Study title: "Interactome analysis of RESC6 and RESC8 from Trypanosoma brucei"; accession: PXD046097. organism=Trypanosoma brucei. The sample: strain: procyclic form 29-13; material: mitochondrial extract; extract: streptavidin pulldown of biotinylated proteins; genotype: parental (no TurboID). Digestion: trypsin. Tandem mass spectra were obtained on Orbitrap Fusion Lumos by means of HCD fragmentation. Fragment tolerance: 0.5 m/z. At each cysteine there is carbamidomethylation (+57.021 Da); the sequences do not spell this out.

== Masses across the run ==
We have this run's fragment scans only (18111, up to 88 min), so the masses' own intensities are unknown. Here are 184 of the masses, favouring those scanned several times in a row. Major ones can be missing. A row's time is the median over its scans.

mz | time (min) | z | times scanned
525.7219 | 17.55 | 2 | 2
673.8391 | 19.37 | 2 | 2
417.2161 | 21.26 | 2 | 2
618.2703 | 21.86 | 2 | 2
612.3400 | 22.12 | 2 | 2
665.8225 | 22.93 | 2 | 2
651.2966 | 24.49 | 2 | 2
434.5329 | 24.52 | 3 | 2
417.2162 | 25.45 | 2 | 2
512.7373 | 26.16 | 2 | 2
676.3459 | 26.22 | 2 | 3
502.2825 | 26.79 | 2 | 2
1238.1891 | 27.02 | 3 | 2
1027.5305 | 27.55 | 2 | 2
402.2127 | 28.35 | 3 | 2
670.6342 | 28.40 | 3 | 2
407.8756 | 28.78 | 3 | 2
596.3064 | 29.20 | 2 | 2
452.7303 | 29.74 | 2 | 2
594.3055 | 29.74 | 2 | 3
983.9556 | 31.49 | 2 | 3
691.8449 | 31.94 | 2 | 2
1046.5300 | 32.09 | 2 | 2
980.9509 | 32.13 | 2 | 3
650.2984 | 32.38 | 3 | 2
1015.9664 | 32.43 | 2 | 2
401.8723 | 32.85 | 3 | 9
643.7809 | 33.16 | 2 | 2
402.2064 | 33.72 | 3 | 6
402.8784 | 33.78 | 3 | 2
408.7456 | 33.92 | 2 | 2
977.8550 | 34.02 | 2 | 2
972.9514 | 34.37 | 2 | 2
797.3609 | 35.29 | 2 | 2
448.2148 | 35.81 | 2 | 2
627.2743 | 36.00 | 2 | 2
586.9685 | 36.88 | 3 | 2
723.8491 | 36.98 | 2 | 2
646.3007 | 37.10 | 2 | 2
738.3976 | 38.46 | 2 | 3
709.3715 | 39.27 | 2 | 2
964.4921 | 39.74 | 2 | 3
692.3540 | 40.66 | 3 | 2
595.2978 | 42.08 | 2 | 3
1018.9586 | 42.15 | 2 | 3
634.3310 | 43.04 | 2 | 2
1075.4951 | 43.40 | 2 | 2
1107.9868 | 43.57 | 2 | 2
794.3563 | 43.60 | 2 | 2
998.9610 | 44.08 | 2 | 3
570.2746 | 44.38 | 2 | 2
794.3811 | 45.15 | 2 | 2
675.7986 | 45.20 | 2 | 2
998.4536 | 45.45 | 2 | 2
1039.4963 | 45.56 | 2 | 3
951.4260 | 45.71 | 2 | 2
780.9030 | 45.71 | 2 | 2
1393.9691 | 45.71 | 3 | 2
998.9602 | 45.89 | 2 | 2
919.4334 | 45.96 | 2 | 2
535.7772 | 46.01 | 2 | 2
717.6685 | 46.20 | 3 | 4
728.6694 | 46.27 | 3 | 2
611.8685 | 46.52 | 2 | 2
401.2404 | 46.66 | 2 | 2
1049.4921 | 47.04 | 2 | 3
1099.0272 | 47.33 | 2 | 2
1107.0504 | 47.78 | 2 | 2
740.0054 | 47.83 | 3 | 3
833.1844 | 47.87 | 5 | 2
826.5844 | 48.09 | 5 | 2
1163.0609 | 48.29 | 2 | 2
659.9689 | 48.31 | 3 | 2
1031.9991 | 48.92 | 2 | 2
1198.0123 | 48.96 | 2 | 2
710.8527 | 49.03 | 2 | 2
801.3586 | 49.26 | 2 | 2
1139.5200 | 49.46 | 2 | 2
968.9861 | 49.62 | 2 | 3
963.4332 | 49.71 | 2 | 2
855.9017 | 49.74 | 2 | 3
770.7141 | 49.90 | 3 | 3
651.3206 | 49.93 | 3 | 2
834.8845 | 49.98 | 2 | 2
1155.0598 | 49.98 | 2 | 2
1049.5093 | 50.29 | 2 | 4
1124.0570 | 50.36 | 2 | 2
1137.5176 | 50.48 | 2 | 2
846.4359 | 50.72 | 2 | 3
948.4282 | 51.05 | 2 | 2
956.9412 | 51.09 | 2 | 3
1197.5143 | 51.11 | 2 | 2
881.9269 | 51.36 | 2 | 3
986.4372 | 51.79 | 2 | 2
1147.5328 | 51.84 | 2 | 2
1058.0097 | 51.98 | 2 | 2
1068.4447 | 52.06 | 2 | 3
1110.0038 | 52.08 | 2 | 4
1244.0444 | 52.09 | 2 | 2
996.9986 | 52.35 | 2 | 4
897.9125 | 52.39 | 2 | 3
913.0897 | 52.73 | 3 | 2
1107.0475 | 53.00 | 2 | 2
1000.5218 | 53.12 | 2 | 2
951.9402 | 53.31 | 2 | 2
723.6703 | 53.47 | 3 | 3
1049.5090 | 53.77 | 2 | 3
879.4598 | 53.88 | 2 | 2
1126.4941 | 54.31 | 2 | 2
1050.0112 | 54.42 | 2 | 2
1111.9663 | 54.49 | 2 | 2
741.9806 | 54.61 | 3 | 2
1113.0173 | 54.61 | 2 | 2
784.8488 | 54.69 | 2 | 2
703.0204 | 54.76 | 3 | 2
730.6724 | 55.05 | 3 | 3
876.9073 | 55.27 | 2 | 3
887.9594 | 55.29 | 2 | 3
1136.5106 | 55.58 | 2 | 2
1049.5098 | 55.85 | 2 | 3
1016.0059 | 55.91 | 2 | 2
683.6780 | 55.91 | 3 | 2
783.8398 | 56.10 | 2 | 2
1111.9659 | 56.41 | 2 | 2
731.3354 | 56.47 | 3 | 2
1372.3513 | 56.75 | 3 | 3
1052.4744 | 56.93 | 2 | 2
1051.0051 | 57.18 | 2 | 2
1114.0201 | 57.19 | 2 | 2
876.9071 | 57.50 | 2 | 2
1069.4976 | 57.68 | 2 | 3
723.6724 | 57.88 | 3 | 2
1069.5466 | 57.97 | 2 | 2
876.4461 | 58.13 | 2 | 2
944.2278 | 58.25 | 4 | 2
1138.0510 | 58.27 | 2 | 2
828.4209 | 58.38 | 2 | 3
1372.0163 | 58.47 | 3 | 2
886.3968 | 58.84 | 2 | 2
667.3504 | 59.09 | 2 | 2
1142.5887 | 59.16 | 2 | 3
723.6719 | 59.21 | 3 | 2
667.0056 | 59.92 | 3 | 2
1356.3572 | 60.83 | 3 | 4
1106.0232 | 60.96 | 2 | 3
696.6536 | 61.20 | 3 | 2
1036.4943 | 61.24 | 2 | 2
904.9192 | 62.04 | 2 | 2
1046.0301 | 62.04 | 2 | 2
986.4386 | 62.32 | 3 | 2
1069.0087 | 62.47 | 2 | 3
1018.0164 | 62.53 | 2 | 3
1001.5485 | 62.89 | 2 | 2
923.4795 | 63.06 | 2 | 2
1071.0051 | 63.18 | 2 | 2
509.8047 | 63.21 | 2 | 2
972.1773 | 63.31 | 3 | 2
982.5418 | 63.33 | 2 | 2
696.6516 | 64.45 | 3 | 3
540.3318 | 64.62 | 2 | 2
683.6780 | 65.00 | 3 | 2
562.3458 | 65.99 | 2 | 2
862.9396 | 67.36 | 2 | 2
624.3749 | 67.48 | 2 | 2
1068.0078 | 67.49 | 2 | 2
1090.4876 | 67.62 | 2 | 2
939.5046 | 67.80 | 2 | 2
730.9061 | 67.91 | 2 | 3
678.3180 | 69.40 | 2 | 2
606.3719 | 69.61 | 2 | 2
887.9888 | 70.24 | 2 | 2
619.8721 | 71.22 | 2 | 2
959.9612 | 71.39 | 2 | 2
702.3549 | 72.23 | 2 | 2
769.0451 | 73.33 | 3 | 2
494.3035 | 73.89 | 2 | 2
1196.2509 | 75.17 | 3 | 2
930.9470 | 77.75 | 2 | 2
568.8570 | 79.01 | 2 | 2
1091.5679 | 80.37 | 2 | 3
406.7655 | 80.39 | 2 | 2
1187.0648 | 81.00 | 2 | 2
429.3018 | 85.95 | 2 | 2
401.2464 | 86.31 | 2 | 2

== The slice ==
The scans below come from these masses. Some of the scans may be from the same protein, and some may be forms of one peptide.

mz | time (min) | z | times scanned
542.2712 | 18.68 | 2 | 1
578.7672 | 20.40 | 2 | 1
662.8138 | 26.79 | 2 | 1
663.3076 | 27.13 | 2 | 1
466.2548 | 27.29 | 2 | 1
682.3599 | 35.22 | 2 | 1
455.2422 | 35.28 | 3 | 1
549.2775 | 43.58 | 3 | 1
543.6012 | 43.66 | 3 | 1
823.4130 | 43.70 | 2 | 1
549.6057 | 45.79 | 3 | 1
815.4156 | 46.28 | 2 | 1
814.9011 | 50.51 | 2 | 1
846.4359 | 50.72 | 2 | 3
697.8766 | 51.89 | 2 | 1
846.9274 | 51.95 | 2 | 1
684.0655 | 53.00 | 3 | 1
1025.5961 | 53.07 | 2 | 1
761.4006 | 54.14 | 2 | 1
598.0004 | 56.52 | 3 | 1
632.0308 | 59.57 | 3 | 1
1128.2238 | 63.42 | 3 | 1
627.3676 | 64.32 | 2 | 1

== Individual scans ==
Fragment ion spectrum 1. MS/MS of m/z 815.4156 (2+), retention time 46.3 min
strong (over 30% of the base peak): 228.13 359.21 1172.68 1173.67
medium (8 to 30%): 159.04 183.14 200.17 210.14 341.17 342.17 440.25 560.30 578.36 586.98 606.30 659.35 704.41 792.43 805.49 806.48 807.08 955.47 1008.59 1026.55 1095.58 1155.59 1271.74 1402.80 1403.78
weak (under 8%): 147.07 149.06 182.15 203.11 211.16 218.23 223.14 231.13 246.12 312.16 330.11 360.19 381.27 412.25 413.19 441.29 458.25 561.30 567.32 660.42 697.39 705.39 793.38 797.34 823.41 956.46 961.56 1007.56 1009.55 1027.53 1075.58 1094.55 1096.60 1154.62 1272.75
Plausible peptides:
#1 QVMVPNGVTHWYAK [0.99]
Source protein: Acetyl-CoA carboxylase, putative (Tb08.10K10.720, Q57YR7)
Ions assigned: 1172.68: y10 | 1173.67: y10 iso1 | 359.21: b3 | 228.13: b2 | 200.17: a2 or y2-H2O | 586.98: y10++ | 342.17: b3-NH3 | 341.17: b3-H2O | 159.04: Imm-W | 1402.80: y12 | 1271.74: y11 | 440.25: b4-H2O | 806.48: precursor-H2O++ | 1403.78: y12 iso1 | 210.14: b2-H2O | 805.49: y6 | 1155.59: y10-NH3 | 704.41: y5 | 458.25: b4 | 567.32: y4 | 1272.75: y11 iso1 | 961.56: y8 | 1075.58: y9 | 147.07: y1 | 1154.62: y10-H2O | 360.19: b3 iso1 | 381.27: y3 | 218.23: y2

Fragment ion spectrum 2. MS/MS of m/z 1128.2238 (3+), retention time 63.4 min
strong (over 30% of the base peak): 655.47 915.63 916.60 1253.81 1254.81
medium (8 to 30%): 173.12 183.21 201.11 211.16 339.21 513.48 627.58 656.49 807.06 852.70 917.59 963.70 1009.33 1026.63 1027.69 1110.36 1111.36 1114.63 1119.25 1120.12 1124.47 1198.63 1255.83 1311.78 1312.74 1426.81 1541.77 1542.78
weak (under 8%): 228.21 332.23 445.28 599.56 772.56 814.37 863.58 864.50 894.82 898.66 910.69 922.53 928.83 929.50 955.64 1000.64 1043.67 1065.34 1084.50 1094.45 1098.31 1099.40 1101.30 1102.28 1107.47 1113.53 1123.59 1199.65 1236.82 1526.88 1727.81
Plausible peptides:
#1 SLLPSRGDEGDAIDDGEECIPLQPYPLLNAK [0.99]
Source protein: Acetyl-CoA carboxylase, putative (Tb08.10K10.720, Q57YR7)
Ions assigned: 1253.81: y11 | 915.63: y8 | 1254.81: y11 iso1 | 655.47: y6 | 916.60: y8 iso1 | 1311.78: b13 | 627.58: y11++ | 201.11: b2 | 1026.63: y9-NH3 | 1312.74: b13 iso1 | 1426.81: b14 | 1198.63: b12 | 183.21: b2-H2O | 1541.77: b15 | 1027.69: y9-NH3 iso1 | 173.12: a2 | 1542.78: b15 iso1 | 1009.33: b19++ | 332.23: y3 | 864.50: b17++ | 955.64: b9 | 445.28: y4 | 1236.82: y11-NH3 | 1199.65: b12 iso1 | 928.83: b18++ | 898.66: y8-NH3 | 1099.40: y30+++ | 1043.67: y9 | 1526.88: y13 | 1727.81: b17

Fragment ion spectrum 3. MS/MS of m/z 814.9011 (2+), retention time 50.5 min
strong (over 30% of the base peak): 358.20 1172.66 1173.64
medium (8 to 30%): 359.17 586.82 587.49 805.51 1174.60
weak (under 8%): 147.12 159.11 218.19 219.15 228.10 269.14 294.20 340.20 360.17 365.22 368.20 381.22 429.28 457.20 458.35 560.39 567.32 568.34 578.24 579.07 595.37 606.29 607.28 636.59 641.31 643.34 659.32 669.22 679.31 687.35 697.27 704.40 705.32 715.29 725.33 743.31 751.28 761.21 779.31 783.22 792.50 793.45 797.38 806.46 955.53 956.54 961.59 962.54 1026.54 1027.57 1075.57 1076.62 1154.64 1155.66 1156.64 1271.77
Compared with scan 1, the neutral mass is about 1.03 Da lighter. Recurring here: that scan's y4, y5, y6, y8, y9, y10, y10++ and y11.
Plausible peptides:
#1 (-17.03)-QVM(+15.99)VPNGVTHWYAK [0.99]
Source protein: Acetyl-CoA carboxylase, putative (Tb08.10K10.720, Q57YR7)
Ions assigned: 358.20: b3 | 1172.66: y10 | 1173.64: y10 iso1 | 359.17: b3 iso1 | 586.82: y10++ | 805.51: y6 | 961.59: y8 | 429.28: a4 | 218.19: y2 | 1155.66: y10-NH3 | 567.32: y4 | 147.12: y1 | 704.40: y5 | 457.20: b4 | 1271.77: y11 | 1075.57: y9 | 1156.64: y10-NH3 iso1 | 381.22: y3 | 725.33: b7 | 340.20: b3-H2O | 1154.64: y10-H2O | 159.11: Imm-W | 962.54: y8 iso1 | 687.35: y5-NH3

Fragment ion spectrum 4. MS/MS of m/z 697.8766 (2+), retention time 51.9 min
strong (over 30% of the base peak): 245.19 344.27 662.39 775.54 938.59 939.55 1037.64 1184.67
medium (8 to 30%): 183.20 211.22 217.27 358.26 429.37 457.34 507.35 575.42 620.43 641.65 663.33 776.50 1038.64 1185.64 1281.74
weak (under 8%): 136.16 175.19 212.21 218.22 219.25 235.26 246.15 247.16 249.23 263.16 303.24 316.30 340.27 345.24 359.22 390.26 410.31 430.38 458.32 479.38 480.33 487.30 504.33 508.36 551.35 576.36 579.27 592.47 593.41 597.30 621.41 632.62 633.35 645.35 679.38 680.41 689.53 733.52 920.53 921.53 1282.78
Plausible peptides:
#1 IPFVYISANSGAR [0.99]
Source protein: Acetyl-CoA carboxylase, putative (Tb08.10K10.720, Q57YR7)
Ions assigned: 938.59: y9 | 662.39: y7 | 1037.64: y10 | 775.54: y8 | 1184.67: y11 | 939.55: y9 iso1 | 1185.64: y11 iso1 | 1038.64: y10 iso1 | 641.65: y12++ | 211.22: b2 | 358.26: b3 | 776.50: y8 iso1 | 183.20: a2 | 663.33: y7 iso1 | 457.34: b4 | 575.42: y6 | 1281.74: y12 | 429.37: a4 | 620.43: b5 | 1282.78: y12 iso1 | 592.47: a5 | 504.33: y5 | 175.19: y1 | 359.22: b3 iso1 | 621.41: b5 iso1 | 576.36: y6 iso1 | 390.26: y4 | 921.53: y9-NH3 | 458.32: b4 iso1 | 136.16: Imm-Y | 645.35: y7-NH3 | 487.30: y5-NH3 | 920.53: y9-H2O | 340.27: b3-H2O | 303.24: y3 | 733.52: b6

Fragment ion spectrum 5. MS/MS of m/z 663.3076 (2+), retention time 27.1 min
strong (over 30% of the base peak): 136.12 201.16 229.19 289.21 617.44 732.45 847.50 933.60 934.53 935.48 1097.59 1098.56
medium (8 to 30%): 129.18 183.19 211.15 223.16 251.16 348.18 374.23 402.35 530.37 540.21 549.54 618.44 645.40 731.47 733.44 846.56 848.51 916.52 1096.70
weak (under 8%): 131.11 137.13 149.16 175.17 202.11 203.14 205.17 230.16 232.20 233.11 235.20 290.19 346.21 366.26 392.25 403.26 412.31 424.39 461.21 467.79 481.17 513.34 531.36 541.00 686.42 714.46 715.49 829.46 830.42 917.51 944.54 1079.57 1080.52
Plausible peptides:
#1 EVYSDN(+0.98)SQLGGR [0.80]
#2 EVYSDNSQ(+0.98)LGGR [0.10]
Source protein: Acetyl-CoA carboxylase, putative (Tb08.10K10.720, Q57YR7)
Ions assigned under the best match: 136.12: Imm-Y | 201.16: a2 | 934.53: y9 | 1097.59: y10 | 732.45: y7 | 847.50: y8 | 229.19: b2 | 617.44: y6 | 289.21: y3 | 1098.56: y10 iso1 | 935.48: y9 iso1 | 402.35: y4 | 848.51: y8 iso1 | 530.37: y5 | 733.44: y7 iso1 | 549.54: y10++ | 211.15: b2-H2O | 618.44: y6 iso1 | 916.52: y9-H2O | 374.23: b3-H2O | 175.17: y1 | 531.36: y5 iso1 | 232.20: y2 | 829.46: y8-H2O | 461.21: b4-H2O | 714.46: y7-H2O | 1079.57: y10-H2O | 392.25: b3 | 467.79: y9++ | 403.26: y4 iso1 | 513.34: y5-NH3 | 424.39: y8++

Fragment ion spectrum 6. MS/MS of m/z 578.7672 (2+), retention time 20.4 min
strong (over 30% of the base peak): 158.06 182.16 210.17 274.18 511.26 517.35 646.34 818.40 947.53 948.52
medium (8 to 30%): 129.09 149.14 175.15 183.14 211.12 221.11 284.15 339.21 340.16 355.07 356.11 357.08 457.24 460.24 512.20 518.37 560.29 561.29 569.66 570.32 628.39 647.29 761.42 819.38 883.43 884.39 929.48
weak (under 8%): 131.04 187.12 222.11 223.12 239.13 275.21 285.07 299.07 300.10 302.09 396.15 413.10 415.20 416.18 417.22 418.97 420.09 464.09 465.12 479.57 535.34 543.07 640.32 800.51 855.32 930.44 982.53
Plausible peptides:
#1 QVE(-18.01)GDEGGEVR [0.80]
Source protein: Acetyl-CoA carboxylase, putative (Tb08.10K10.720, Q57YR7), if the peptide is right
Ions assigned: 210.17: b2-H2O | 818.40: y8 | 646.34: y6 | 517.35: y5 | 274.18: y2 | 511.26: b5 | 339.21: b3 | 175.15: y1 | 883.43: b9 | 819.38: y8 iso1 | 569.66: precursor-H2O++ | 929.48: y9 | 761.42: y7 | 884.39: b9 iso1 | 647.29: y6 iso1 | 460.24: y4 | 518.37: y5 iso1 | 512.20: b5 iso1 | 628.39: y6-H2O | 640.32: b6 | 930.44: y9 iso1 | 800.51: y8-H2O | 982.53: b10 | 396.15: b4

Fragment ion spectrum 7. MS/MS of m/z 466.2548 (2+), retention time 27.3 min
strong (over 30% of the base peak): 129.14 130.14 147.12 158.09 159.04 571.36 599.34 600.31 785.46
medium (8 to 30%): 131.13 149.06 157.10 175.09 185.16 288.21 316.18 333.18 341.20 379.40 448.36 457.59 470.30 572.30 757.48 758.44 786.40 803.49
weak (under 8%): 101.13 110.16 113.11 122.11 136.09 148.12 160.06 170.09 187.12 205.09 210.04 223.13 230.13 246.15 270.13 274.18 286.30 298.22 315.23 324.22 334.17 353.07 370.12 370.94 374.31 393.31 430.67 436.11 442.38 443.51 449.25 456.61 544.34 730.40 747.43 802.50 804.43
Plausible peptides:
#1 ALREEWK [0.99]
Source protein: Acetyl-CoA carboxylase, putative (Tb08.10K10.720, Q57YR7)
Ions assigned: 599.34: b5 | 129.14: y1-H2O | 147.12: y1 | 600.31: b5 iso1 | 785.46: b6 | 333.18: y2 | 157.10: a2 | 786.40: b6 iso1 | 457.59: precursor-H2O++ | 470.30: b4 | 316.18: y2-NH3 | 341.20: b3 | 185.16: b2 | 730.40: y5-NH3 | 315.23: y2-H2O | 747.43: y5 | 324.22: b3-NH3

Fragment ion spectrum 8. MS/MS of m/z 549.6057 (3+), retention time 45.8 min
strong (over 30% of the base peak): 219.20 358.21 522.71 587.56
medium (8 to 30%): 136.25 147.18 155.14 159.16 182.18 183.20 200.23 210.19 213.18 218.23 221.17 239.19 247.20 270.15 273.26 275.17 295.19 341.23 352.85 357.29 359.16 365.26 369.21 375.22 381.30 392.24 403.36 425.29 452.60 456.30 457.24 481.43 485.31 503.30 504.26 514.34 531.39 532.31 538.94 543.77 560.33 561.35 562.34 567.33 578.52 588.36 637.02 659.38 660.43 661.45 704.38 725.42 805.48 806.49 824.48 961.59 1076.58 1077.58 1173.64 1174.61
Against scan 1, this peptide measures about 16.98 Da heavier. The peaks in common include scan 1's y1, y2, y3, y4, y5, y6 and y8.
Plausible peptides:
#1 QVM(+15.99)VPN(+0.98)GVTHWYAK [0.99]
Source protein: Acetyl-CoA carboxylase, putative (Tb08.10K10.720, Q57YR7)
Ions assigned: 587.56: y10++ | 358.21: b3-NH3 | 805.48: y6 | 200.23: a2 or y2-H2O | 1173.64: y10 | 481.43: y8++ | 567.33: y4 | 147.18: y1 | 403.36: y6++ | 543.77: precursor-H2O+++ | 1076.58: y9 | 456.30: b4-H2O | 359.16: b3-NH3 iso1 | 824.48: b8-H2O | 218.23: y2 | 159.16: Imm-W | 704.38: y5 | 961.59: y8 | 381.30: y3 | 1174.61: y10 iso1 | 352.85: y5++ | 136.25: Imm-Y | 725.42: b7-H2O | 375.22: b3 | 1077.58: y9 iso1 | 392.24: y10+++ | 637.02: y11++ | 538.94: y9++ | 425.29: y11+++ | 210.19: b2-H2O

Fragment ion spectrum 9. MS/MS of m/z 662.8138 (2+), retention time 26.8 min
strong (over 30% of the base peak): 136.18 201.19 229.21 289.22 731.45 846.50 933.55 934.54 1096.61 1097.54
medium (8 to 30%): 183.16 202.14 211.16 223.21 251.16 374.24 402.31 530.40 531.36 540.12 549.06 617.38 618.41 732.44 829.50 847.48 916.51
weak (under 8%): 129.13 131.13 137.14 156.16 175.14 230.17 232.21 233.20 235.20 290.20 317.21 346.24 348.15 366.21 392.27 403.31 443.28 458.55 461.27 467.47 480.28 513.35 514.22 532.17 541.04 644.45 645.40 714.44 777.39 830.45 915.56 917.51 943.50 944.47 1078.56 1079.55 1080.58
Plausible peptides:
#1 EVYSDNSQLGGR [0.99]
Source protein: Acetyl-CoA carboxylase, putative (Tb08.10K10.720, Q57YR7)
Ions assigned: 933.55: y9 | 136.18: Imm-Y | 1096.61: y10 | 201.19: a2 | 1097.54: y10 iso1 | 846.50: y8 | 934.54: y9 iso1 | 289.22: y3 | 731.45: y7 | 229.21: b2 | 617.38: y6 | 402.31: y4 | 847.48: y8 iso1 | 530.40: y5 | 732.44: y7 iso1 | 916.51: y9-NH3 | 549.06: y10++ | 211.16: b2-H2O | 829.50: y8-NH3 | 374.24: b3-H2O | 618.41: y6 iso1 | 232.21: y2 | 1079.55: y10-NH3 | 175.14: y1 | 915.56: y9-H2O | 714.44: y7-NH3 | 403.31: y4 iso1 | 1078.56: y10-H2O | 513.35: y5-NH3 | 917.51: y9-NH3 iso1 | 461.27: b4-H2O | 392.27: b3 | 830.45: y8-NH3 iso1 | 777.39: b7-H2O | 1080.58: y10-NH3 iso1 | 467.47: y9++

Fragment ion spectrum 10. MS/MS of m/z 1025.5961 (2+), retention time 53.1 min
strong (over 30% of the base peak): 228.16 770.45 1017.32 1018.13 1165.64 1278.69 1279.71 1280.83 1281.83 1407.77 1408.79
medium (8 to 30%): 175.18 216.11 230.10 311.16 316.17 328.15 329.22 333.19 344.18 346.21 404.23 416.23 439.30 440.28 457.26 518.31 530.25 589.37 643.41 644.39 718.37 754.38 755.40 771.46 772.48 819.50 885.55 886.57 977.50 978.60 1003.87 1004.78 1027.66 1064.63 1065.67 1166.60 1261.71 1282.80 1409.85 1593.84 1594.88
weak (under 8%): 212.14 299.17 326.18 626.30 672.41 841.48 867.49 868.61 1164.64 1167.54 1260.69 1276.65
Plausible peptides:
#1 RVIQTGDAPLILTGAAALNR [0.90]
Source protein: Acetyl-CoA carboxylase, putative (Tb08.10K10.720, Q57YR7)
Ions assigned: 1280.83: y13 | 770.45: b7 | 1281.83: y13 iso1 | 228.16: a2 | 771.46: b7 iso1 | 175.18: y1 | 841.48: b8 | 1260.69: b12-NH3 | 1164.64: b11 | 672.41: y7

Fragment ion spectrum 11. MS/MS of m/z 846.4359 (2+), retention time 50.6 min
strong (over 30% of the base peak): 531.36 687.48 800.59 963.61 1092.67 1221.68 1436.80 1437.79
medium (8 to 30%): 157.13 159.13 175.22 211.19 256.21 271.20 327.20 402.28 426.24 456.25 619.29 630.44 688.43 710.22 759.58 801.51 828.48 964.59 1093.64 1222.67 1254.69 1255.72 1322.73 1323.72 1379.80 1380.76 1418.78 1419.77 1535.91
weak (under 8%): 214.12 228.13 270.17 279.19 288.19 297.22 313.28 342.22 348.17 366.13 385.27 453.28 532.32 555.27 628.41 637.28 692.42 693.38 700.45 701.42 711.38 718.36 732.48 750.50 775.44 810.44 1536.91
Plausible peptides:
#1 GVVGGTEEYLGVENLR [0.99]
Source protein: Acetyl-CoA carboxylase, putative (Tb08.10K10.720, Q57YR7)
Ions assigned: 687.48: y6 | 1436.80: y13 | 800.59: y7 | 963.61: y8 | 1437.79: y13 iso1 | 1092.67: y9 | 1221.68: y10 | 531.36: y4 | 1379.80: y12 | 1222.67: y10 iso1 | 688.43: y6 iso1 | 157.13: b2 | 1322.73: y11 | 964.59: y8 iso1 | 1093.64: y9 iso1 | 801.51: y7 iso1 | 1380.76: y12 iso1 | 630.44: y5 | 402.28: y3 | 1323.72: y11 iso1 | 175.22: y1 | 256.21: b3 | 1418.78: y13-H2O | 1535.91: y14 | 759.58: y14-H2O++ | 271.20: y2-NH3 | 288.19: y2 | 342.22: a5 | 1536.91: y14 iso1 | 270.17: y2-H2O | 385.27: y3-NH3 | 453.28: b6-H2O | 313.28: b4 | 532.32: y4 iso1 | 228.13: a3

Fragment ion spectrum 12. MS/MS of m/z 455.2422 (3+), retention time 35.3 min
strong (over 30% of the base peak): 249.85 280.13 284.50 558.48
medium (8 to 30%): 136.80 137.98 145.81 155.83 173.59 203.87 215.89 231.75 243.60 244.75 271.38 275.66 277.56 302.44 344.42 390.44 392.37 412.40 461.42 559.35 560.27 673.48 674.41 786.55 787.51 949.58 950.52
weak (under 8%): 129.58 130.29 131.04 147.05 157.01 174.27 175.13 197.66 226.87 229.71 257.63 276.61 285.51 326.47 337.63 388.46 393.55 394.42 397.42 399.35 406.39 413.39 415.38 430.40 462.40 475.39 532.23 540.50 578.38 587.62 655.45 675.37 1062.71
Plausible peptides:
#1 ATELYLDPADKK [0.99]
Source protein: Acetyl-CoA carboxylase, putative (Tb08.10K10.720, Q57YR7)
Ions assigned: 558.48: y5 | 280.13: y5++ | 673.48: y6 | 559.35: y5 iso1 | 786.55: y7 | 949.58: y8 | 461.42: y4 | 390.44: y3 | 950.52: y8 iso1 | 674.41: y6 iso1 | 787.51: y7 iso1 | 540.50: y5-H2O | 415.38: b4 | 397.42: b4-H2O | 475.39: y8++ | 655.45: y6-H2O | 1062.71: y9 | 130.29: y1-NH3 | 462.40: y4 iso1 | 578.38: b5

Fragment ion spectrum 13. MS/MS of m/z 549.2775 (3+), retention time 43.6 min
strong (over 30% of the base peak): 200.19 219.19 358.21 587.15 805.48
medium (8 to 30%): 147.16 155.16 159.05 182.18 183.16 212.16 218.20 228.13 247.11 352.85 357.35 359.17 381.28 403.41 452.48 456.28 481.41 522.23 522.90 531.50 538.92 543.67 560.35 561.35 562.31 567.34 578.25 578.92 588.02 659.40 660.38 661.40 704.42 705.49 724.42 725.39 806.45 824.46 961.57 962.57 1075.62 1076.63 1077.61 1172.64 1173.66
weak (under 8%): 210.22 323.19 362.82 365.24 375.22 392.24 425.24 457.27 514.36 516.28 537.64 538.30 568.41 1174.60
Compared with scan 8, this peptide measures about 0.98 Da lighter. The peaks in common include scan 8's y4, y5, y5++, y6, y6++, y8, y8++ and y10++.
Plausible peptides:
#1 QVM(+15.99)VPNGVTHWYAK [0.99]
Source protein: Acetyl-CoA carboxylase, putative (Tb08.10K10.720, Q57YR7)
Ions assigned: 358.21: b3-NH3 | 587.15: y10++ | 805.48: y6 | 200.19: a2 or y2-H2O | 543.67: precursor-H2O+++ | 567.34: y4 | 456.28: b4-H2O | 961.57: y8 | 147.16: y1 | 218.20: y2 | 704.42: y5 | 403.41: y6++ | 1172.64: y10 | 806.45: y6 iso1 | 359.17: b3-NH3 iso1 | 381.28: y3 | 531.50: b10-H2O++ | 481.41: y8++ | 352.85: y5++ | 1075.62: y9 | 724.42: b7-H2O | 824.46: b8-NH3 | 705.49: y5 iso1 | 159.05: Imm-W | 228.13: b2 | 962.57: y8 iso1 | 568.41: y4 iso1 | 538.30: y9++ | 210.22: b2-H2O | 375.22: b3 | 362.82: b7-H2O++

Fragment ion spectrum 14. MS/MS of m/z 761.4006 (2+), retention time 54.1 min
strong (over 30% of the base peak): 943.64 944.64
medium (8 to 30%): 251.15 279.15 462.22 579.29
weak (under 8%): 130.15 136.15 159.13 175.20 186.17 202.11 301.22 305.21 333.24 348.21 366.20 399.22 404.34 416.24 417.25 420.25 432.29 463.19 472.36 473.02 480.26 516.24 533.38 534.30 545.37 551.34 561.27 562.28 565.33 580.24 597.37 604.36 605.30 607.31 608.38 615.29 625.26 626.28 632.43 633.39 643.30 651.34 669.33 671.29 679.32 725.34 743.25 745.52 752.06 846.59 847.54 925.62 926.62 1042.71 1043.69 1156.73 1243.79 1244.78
Plausible peptides:
#1 N(+0.98)YSNVPTISIVTGR [0.98]
Source protein: Acetyl-CoA carboxylase, putative (Tb08.10K10.720, Q57YR7)
Ions assigned: 943.64: y9 | 944.64: y9 iso1 | 579.29: b5 | 251.15: a2 | 279.15: b2 | 462.22: b4-H2O | 632.43: y6 | 480.26: b4 | 333.24: y3 | 1042.71: y10 | 348.21: b3-H2O | 472.36: y9++ | 1243.79: y12 | 846.59: y8 | 551.34: a5 | 580.24: b5 iso1 | 1156.73: y11 | 366.20: b3 | 136.15: Imm-Y | 432.29: y4 | 562.28: b5-NH3 | 561.27: b5-H2O | 745.52: y7 | 545.37: y5 | 1043.69: y10 iso1 | 926.62: y9-NH3 | 1244.78: y12 iso1 | 925.62: y9-H2O | 175.20: y1

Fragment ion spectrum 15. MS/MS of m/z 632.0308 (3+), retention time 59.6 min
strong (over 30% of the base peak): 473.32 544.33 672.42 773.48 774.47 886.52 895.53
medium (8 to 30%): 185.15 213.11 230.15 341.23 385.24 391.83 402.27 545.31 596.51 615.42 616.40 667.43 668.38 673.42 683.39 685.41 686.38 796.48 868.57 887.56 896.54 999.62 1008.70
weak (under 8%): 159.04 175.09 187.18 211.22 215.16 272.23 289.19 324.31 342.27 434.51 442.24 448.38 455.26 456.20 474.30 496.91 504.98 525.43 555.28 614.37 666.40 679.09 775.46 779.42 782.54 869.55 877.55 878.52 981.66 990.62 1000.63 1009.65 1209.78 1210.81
Relative to scan 10, this peptide measures about 156.11 Da lighter. Shared peaks include that scan's y1 and y7. Shifted by that mass: scan 10's b7 to 614.37 (b6 here), b8 to 685.41 (b7 here), b11 to 1008.70 (b10 here).
Plausible peptides:
#1 VIQTGDAPLILTGAAALNR [0.99]
Source protein: Acetyl-CoA carboxylase, putative (Tb08.10K10.720, Q57YR7)
Ions assigned: 672.42: y7 | 773.48: y8 | 886.52: y9 | 473.32: y4 | 544.33: y5 | 895.53: b9 | 774.47: y8 iso1 | 615.42: y6 | 673.42: y7 iso1 | 185.15: a2 | 685.41: b7 | 887.56: y9 iso1 | 596.51: y12-H2O++ | 402.27: y3 | 213.11: b2 | 896.54: b9 iso1 | 1008.70: b10 | 341.23: b3 | 391.83: b8++ | 868.57: y9-H2O | 686.38: b7 iso1 | 385.24: y3-NH3 | 999.62: y10 | 545.31: y5 iso1 | 616.40: y6 iso1 | 456.20: y4-NH3 | 1009.65: b10 iso1 | 175.09: y1 | 614.37: b6 | 474.30: y4 iso1 | 782.54: b8 | 324.31: b3-NH3 | 272.23: y2-NH3 | 289.19: y2 | 877.55: b9-H2O | 455.26: y4-H2O | 1209.78: y12 | 504.98: b10++ | 442.24: b4 | 1210.81: y12 iso1 | 448.38: b9++ | 990.62: b10-H2O | 981.66: y10-H2O | 1000.63: y10 iso1

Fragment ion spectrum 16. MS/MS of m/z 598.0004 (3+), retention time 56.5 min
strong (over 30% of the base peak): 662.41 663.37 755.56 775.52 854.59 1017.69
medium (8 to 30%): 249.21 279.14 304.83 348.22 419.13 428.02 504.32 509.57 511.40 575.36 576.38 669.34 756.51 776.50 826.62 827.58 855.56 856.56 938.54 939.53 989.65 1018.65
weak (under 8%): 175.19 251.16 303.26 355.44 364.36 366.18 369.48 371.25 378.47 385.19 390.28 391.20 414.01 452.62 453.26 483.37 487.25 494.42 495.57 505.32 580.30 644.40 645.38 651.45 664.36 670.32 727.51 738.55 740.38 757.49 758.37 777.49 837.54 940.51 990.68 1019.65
Compared with scan 4, the neutral mass is about 397.24 Da heavier. The peaks in common include scan 4's y1, y3, y4, y5, y6, y7, y8 and y9. Shifted by that mass: scan 4's b3 to 755.56 (b6 here), b4 to 854.59 (b7 here), b5 to 1017.69 (b8 here).
Plausible peptides:
#1 QLRIPFVYISANSGAR [0.99]
Source protein: Acetyl-CoA carboxylase, putative (Tb08.10K10.720, Q57YR7)
Ions assigned: 662.41: y7 | 854.59: b7 | 1017.69: b8 | 663.37: y7 iso1 | 775.52: y8 | 755.56: b6 | 855.56: b7 iso1 | 938.54: y9 | 575.36: y6 | 1018.65: b8 iso1 | 756.51: b6 iso1 | 504.32: y5 | 826.62: a7 | 776.50: y8 iso1 | 939.53: y9 iso1 | 428.02: b7++ | 509.57: b8++ | 304.83: b5++ | 511.40: b4 | 576.38: y6 iso1 | 727.51: a6 | 487.25: y5-NH3 | 390.28: y4 | 505.32: y5 iso1 | 837.54: b7-NH3 | 175.19: y1 | 644.40: y7-H2O | 303.26: y3 | 483.37: a4 | 494.42: b4-NH3 | 738.55: b6-NH3

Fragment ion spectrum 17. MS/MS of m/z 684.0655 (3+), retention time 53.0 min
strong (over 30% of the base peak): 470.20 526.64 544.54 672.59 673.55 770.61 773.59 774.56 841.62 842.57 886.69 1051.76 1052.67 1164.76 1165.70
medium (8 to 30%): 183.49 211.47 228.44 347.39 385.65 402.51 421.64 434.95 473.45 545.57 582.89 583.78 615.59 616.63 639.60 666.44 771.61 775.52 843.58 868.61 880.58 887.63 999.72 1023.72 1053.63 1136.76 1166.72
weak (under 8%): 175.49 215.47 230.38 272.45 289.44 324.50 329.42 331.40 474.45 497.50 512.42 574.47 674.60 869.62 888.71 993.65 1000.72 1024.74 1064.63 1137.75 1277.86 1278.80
The same neutral mass as scan 10, in a different charge state and at about the same time. Shared peaks include scan 10's b7, b11 and y7.
Plausible peptides:
#1 RVIQTGDAPLILTGAAALNR [0.99]
Source protein: Acetyl-CoA carboxylase, putative (Tb08.10K10.720, Q57YR7)
Ions assigned: 672.59: y7 | 1051.76: b10 | 773.59: y8 | 470.20: b9++ | 841.62: b8 or y17++ | 1052.67: b10 iso1 | 886.69: y9 | 1164.76: b11 | 774.56: y8 iso1 | 1165.70: b11 iso1 | 673.55: y7 iso1 | 526.64: b10++ | 544.54: y5 | 770.61: b7 | 421.64: b8++ | 615.59: y6 | 473.45: y4 | 887.63: y9 iso1 | 999.72: y10 | 582.89: b11++ | 771.61: b7 iso1 | 402.51: y3 | 868.61: y9-H2O | 616.63: y6 iso1 | 639.60: b12++ | 545.57: y5 iso1 | 1000.72: y10 iso1 | 497.50: b4 | 1277.86: b12 | 1278.80: b12 iso1 | 289.44: y2 | 474.45: y4 iso1

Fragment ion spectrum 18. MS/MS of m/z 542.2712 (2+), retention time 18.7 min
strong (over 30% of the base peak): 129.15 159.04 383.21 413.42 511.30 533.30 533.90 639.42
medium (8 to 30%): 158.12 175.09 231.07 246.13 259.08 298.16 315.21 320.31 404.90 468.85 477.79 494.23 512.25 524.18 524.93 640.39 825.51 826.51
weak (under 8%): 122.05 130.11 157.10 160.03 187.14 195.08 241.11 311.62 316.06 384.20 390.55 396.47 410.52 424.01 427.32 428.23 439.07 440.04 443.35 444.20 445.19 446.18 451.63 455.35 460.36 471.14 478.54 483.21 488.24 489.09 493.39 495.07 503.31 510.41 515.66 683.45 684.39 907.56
Plausible peptides:
#1 EEWKQHAR [0.99]
Source protein: Acetyl-CoA carboxylase, putative (Tb08.10K10.720, Q57YR7)
Ions assigned: 533.30: precursor-H2O++ | 413.42: y6++ | 511.30: y4 | 159.04: Imm-W | 639.42: y5 | 383.21: y3 | 825.51: y6 | 512.25: y4 iso1 | 175.09: y1 | 246.13: y2 | 468.85: y7-H2O++ | 231.07: a2 | 826.51: y6 iso1 | 259.08: b2 | 640.39: y5 iso1 | 477.79: y7++ | 320.31: y5++ | 158.12: y1-NH3 | 494.23: y4-NH3 | 384.20: y3 iso1 | 241.11: b2-H2O | 445.19: b3 | 495.07: y4-NH3 iso1 | 157.10: y1-H2O

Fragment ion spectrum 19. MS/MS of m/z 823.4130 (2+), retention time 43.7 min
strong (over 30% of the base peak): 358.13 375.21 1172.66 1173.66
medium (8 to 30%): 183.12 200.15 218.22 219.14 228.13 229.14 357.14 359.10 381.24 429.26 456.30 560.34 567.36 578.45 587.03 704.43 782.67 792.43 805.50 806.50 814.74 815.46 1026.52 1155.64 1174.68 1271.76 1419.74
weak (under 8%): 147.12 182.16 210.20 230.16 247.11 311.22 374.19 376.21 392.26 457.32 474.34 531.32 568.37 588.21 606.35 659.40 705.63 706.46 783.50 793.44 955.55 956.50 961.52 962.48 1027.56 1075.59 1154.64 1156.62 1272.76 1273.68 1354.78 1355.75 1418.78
The same neutral mass as scan 13, in a different charge state and at about the same time. Shared peaks include that scan's y3, y4, y5, y6, y8, y9, y10 and y10++.
Plausible peptides:
#1 QVM(+15.99)VPNGVTHWYAK [0.99]
Source protein: Acetyl-CoA carboxylase, putative (Tb08.10K10.720, Q57YR7)
Ions assigned: 1172.66: y10 | 358.13: b3-NH3 | 1173.66: y10 iso1 | 375.21: b3 | 814.74: precursor-H2O++ | 587.03: y10++ | 200.15: a2 or y2-H2O | 228.13: b2 | 357.14: b3-H2O | 805.50: y6 | 567.36: y4 | 359.10: b3-NH3 iso1 | 1271.76: y11 | 704.43: y5 | 1155.64: y10-NH3 | 456.30: b4-H2O | 218.22: y2 | 381.24: y3 | 474.34: b4 | 961.52: y8 | 1418.78: y12 | 1156.62: y10-NH3 iso1 | 1272.76: y11 iso1 | 210.20: b2-H2O | 1075.59: y9 | 1154.64: y10-H2O | 376.21: b3 iso1 | 147.12: y1 | 705.63: y5 iso1 | 568.37: y4 iso1

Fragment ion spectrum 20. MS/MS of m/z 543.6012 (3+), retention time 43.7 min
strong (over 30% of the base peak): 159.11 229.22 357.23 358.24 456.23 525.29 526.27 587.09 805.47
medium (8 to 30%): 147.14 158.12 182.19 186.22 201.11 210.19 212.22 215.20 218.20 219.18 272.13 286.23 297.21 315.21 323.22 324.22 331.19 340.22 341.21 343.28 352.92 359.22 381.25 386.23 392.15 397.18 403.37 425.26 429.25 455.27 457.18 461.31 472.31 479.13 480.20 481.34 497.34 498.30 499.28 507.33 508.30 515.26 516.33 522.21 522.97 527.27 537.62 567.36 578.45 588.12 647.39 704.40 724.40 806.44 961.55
Same neutral mass as scan 3, in a different charge state, but 7 min earlier. The peaks in common include scan 3's y1, y2, y3, y4, y5, y6, y8 and y10++.
Plausible peptides:
#1 (-17.03)-QVM(+15.99)VPNGVTHWYAK [0.99]
Source protein: Acetyl-CoA carboxylase, putative (Tb08.10K10.720, Q57YR7)
Ions assigned: 358.24: b3 | 587.09: y10++ | 805.47: y6 | 229.22: b4++ | 159.11: Imm-W | 359.22: b3 iso1 | 340.22: b3-H2O | 567.36: y4 | 147.14: y1 | 218.20: y2 | 481.34: y8++ | 704.40: y5 | 352.92: y5++ | 381.25: y3 | 806.44: y6 iso1 | 961.55: y8

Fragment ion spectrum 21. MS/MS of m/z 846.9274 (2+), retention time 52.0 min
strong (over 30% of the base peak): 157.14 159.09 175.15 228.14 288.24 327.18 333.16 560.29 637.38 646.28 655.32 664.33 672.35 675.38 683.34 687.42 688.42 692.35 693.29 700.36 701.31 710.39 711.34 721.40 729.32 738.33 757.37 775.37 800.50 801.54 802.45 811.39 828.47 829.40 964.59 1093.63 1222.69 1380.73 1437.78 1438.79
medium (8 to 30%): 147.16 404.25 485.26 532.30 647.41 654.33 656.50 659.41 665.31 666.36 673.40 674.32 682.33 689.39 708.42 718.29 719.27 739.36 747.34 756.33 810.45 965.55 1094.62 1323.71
Against scan 11, the neutral mass is about 0.98 Da heavier. The peaks in common include scan 11's b2, y1 and y2.
Plausible peptides:
#1 GVVGGTEEYLGVEN(+0.98)LR [0.98]
Source protein: Acetyl-CoA carboxylase, putative (Tb08.10K10.720, Q57YR7)
Ions assigned: 688.42: y6 | 1437.78: y13 | 801.54: y7 | 288.24: y2 | 964.59: y8 | 1438.79: y13 iso1 | 1093.63: y9 | 1222.69: y10 | 1380.73: y12 | 157.14: b2 | 802.45: y7 iso1 | 228.14: a3 | 729.32: b8 | 175.15: y1 | 1094.62: y9 iso1 | 532.30: y4 | 689.39: y6 iso1 | 719.27: y13++ | 1323.71: y11 | 965.55: y8 iso1

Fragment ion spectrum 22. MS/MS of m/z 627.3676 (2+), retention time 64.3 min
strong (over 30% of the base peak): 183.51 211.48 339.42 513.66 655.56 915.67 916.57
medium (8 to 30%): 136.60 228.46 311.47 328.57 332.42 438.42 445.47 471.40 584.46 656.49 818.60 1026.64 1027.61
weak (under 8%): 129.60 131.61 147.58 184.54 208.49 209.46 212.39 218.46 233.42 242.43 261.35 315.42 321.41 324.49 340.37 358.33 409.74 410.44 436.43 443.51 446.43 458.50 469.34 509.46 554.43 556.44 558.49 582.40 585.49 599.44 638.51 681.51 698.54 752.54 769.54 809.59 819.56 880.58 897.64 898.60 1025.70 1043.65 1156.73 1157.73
Relative to scan 2, this peptide measures about 2128.93 Da lighter. Recurring here: that scan's y3, y4, y6 and y8.
Plausible peptides:
#1 PLQPYPLLNAK [0.99]
Source protein: Acetyl-CoA carboxylase, putative (Tb08.10K10.720, Q57YR7)
Ions assigned: 915.67: y8 | 655.56: y6 | 183.51: a2 | 211.48: b2 | 916.57: y8 iso1 | 339.42: b3 | 656.49: y6 iso1 | 1026.64: y9-NH3 | 332.42: y3 | 445.47: y4 | 818.60: y7 | 328.57: y6++ | 1027.61: y9-NH3 iso1 | 311.47: a3 | 638.51: y6-NH3 | 582.40: b5-NH3 | 819.56: y7 iso1 | 898.60: y8-NH3 | 321.41: b3-H2O | 1025.70: y9-H2O | 218.46: y2 | 558.49: y5 | 315.42: y3-NH3 | 809.59: b7 | 897.64: y8-H2O | 599.44: b5 | 458.50: y8++ | 446.43: y4 iso1 | 436.43: b4

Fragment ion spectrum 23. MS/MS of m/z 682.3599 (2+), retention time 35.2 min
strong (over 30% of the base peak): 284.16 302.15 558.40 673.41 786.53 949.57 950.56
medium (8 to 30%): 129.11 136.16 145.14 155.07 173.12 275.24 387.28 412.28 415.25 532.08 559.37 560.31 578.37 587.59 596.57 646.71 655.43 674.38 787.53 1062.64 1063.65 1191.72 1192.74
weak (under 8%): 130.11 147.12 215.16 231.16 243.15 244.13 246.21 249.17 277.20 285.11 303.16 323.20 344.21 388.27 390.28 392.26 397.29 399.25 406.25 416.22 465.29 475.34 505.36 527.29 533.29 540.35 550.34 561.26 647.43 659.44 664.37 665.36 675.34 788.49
Same neutral mass as scan 12, in a different charge state and at about the same time. Recurring here: that scan's b4, b5, y3, y5, y7, y8, y8++ and y9.
Plausible peptides:
#1 ATELYLDPADKK [0.99]
Source protein: Acetyl-CoA carboxylase, putative (Tb08.10K10.720, Q57YR7)
Ions assigned: 558.40: y5 | 949.57: y8 | 284.16: b3-H2O | 786.53: y7 | 302.15: b3 | 950.56: y8 iso1 | 1062.64: y9 | 559.37: y5 iso1 | 155.07: b2-H2O | 415.25: b4 | 275.24: y2 | 173.12: b2 | 787.53: y7 iso1 | 1063.65: y9 iso1 | 145.14: a2 | 1191.72: y10 | 532.08: y9++ | 136.16: Imm-Y | 655.43: y6-H2O | 587.59: y10-H2O++ | 129.11: y1-H2O | 596.57: y10++ | 578.37: b5 | 387.28: a4 | 1192.74: y10 iso1 | 540.35: y5-H2O | 397.29: b4-H2O | 550.34: a5 | 147.12: y1 | 390.28: y3 | 475.34: y8++ | 416.22: b4 iso1

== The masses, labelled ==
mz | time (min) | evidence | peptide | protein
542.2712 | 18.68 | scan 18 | EEWKQHAR | Tb08.10K10.720
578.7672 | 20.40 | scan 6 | QVE(-18.01)GDEGGEVR (uncertain) | Tb08.10K10.720, if the peptide is right
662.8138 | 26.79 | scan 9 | EVYSDNSQLGGR | Tb08.10K10.720
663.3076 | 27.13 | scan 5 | EVYSDN(+0.98)SQLGGR (site uncertain) | Tb08.10K10.720
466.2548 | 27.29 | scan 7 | ALREEWK | Tb08.10K10.720
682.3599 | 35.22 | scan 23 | ATELYLDPADKK | Tb08.10K10.720
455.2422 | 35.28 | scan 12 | ATELYLDPADKK | Tb08.10K10.720
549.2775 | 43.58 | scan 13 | QVM(+15.99)VPNGVTHWYAK | Tb08.10K10.720
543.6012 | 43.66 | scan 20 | (-17.03)-QVM(+15.99)VPNGVTHWYAK | Tb08.10K10.720
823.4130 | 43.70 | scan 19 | QVM(+15.99)VPNGVTHWYAK | Tb08.10K10.720
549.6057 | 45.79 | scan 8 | QVM(+15.99)VPN(+0.98)GVTHWYAK | Tb08.10K10.720
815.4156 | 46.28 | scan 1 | QVMVPNGVTHWYAK | Tb08.10K10.720
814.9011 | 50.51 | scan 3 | (-17.03)-QVM(+15.99)VPNGVTHWYAK | Tb08.10K10.720
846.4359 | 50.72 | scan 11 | GVVGGTEEYLGVENLR | Tb08.10K10.720
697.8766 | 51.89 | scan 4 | IPFVYISANSGAR | Tb08.10K10.720
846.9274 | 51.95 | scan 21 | GVVGGTEEYLGVEN(+0.98)LR | Tb08.10K10.720
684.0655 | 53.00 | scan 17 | RVIQTGDAPLILTGAAALNR | Tb08.10K10.720
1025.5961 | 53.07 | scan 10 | RVIQTGDAPLILTGAAALNR | Tb08.10K10.720
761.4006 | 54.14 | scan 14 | N(+0.98)YSNVPTISIVTGR | Tb08.10K10.720
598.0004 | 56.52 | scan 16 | QLRIPFVYISANSGAR | Tb08.10K10.720
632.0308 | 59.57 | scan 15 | VIQTGDAPLILTGAAALNR | Tb08.10K10.720
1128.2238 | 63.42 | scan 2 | SLLPSRGDEGDAIDDGEECIPLQPYPLLNAK | Tb08.10K10.720
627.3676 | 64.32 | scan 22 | PLQPYPLLNAK | Tb08.10K10.720

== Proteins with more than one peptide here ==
- Scans 1, 2, 3, 4, 5, 7, 8, 9, 10, 11, 12, 13, 14, 15, 16, 17, 18, 19, 20, 21, 22 and 23: 13 peptides of Acetyl-CoA carboxylase, putative (Tb08.10K10.720, Q57YR7). These scans cover residues 1393-1423, 1448-1458, 1474-1485, 1556-1571, 1636-1651, 1663-1676, 1690-1709 and 1714-1739 of its 2181 residues. Scan 6 may belong here too.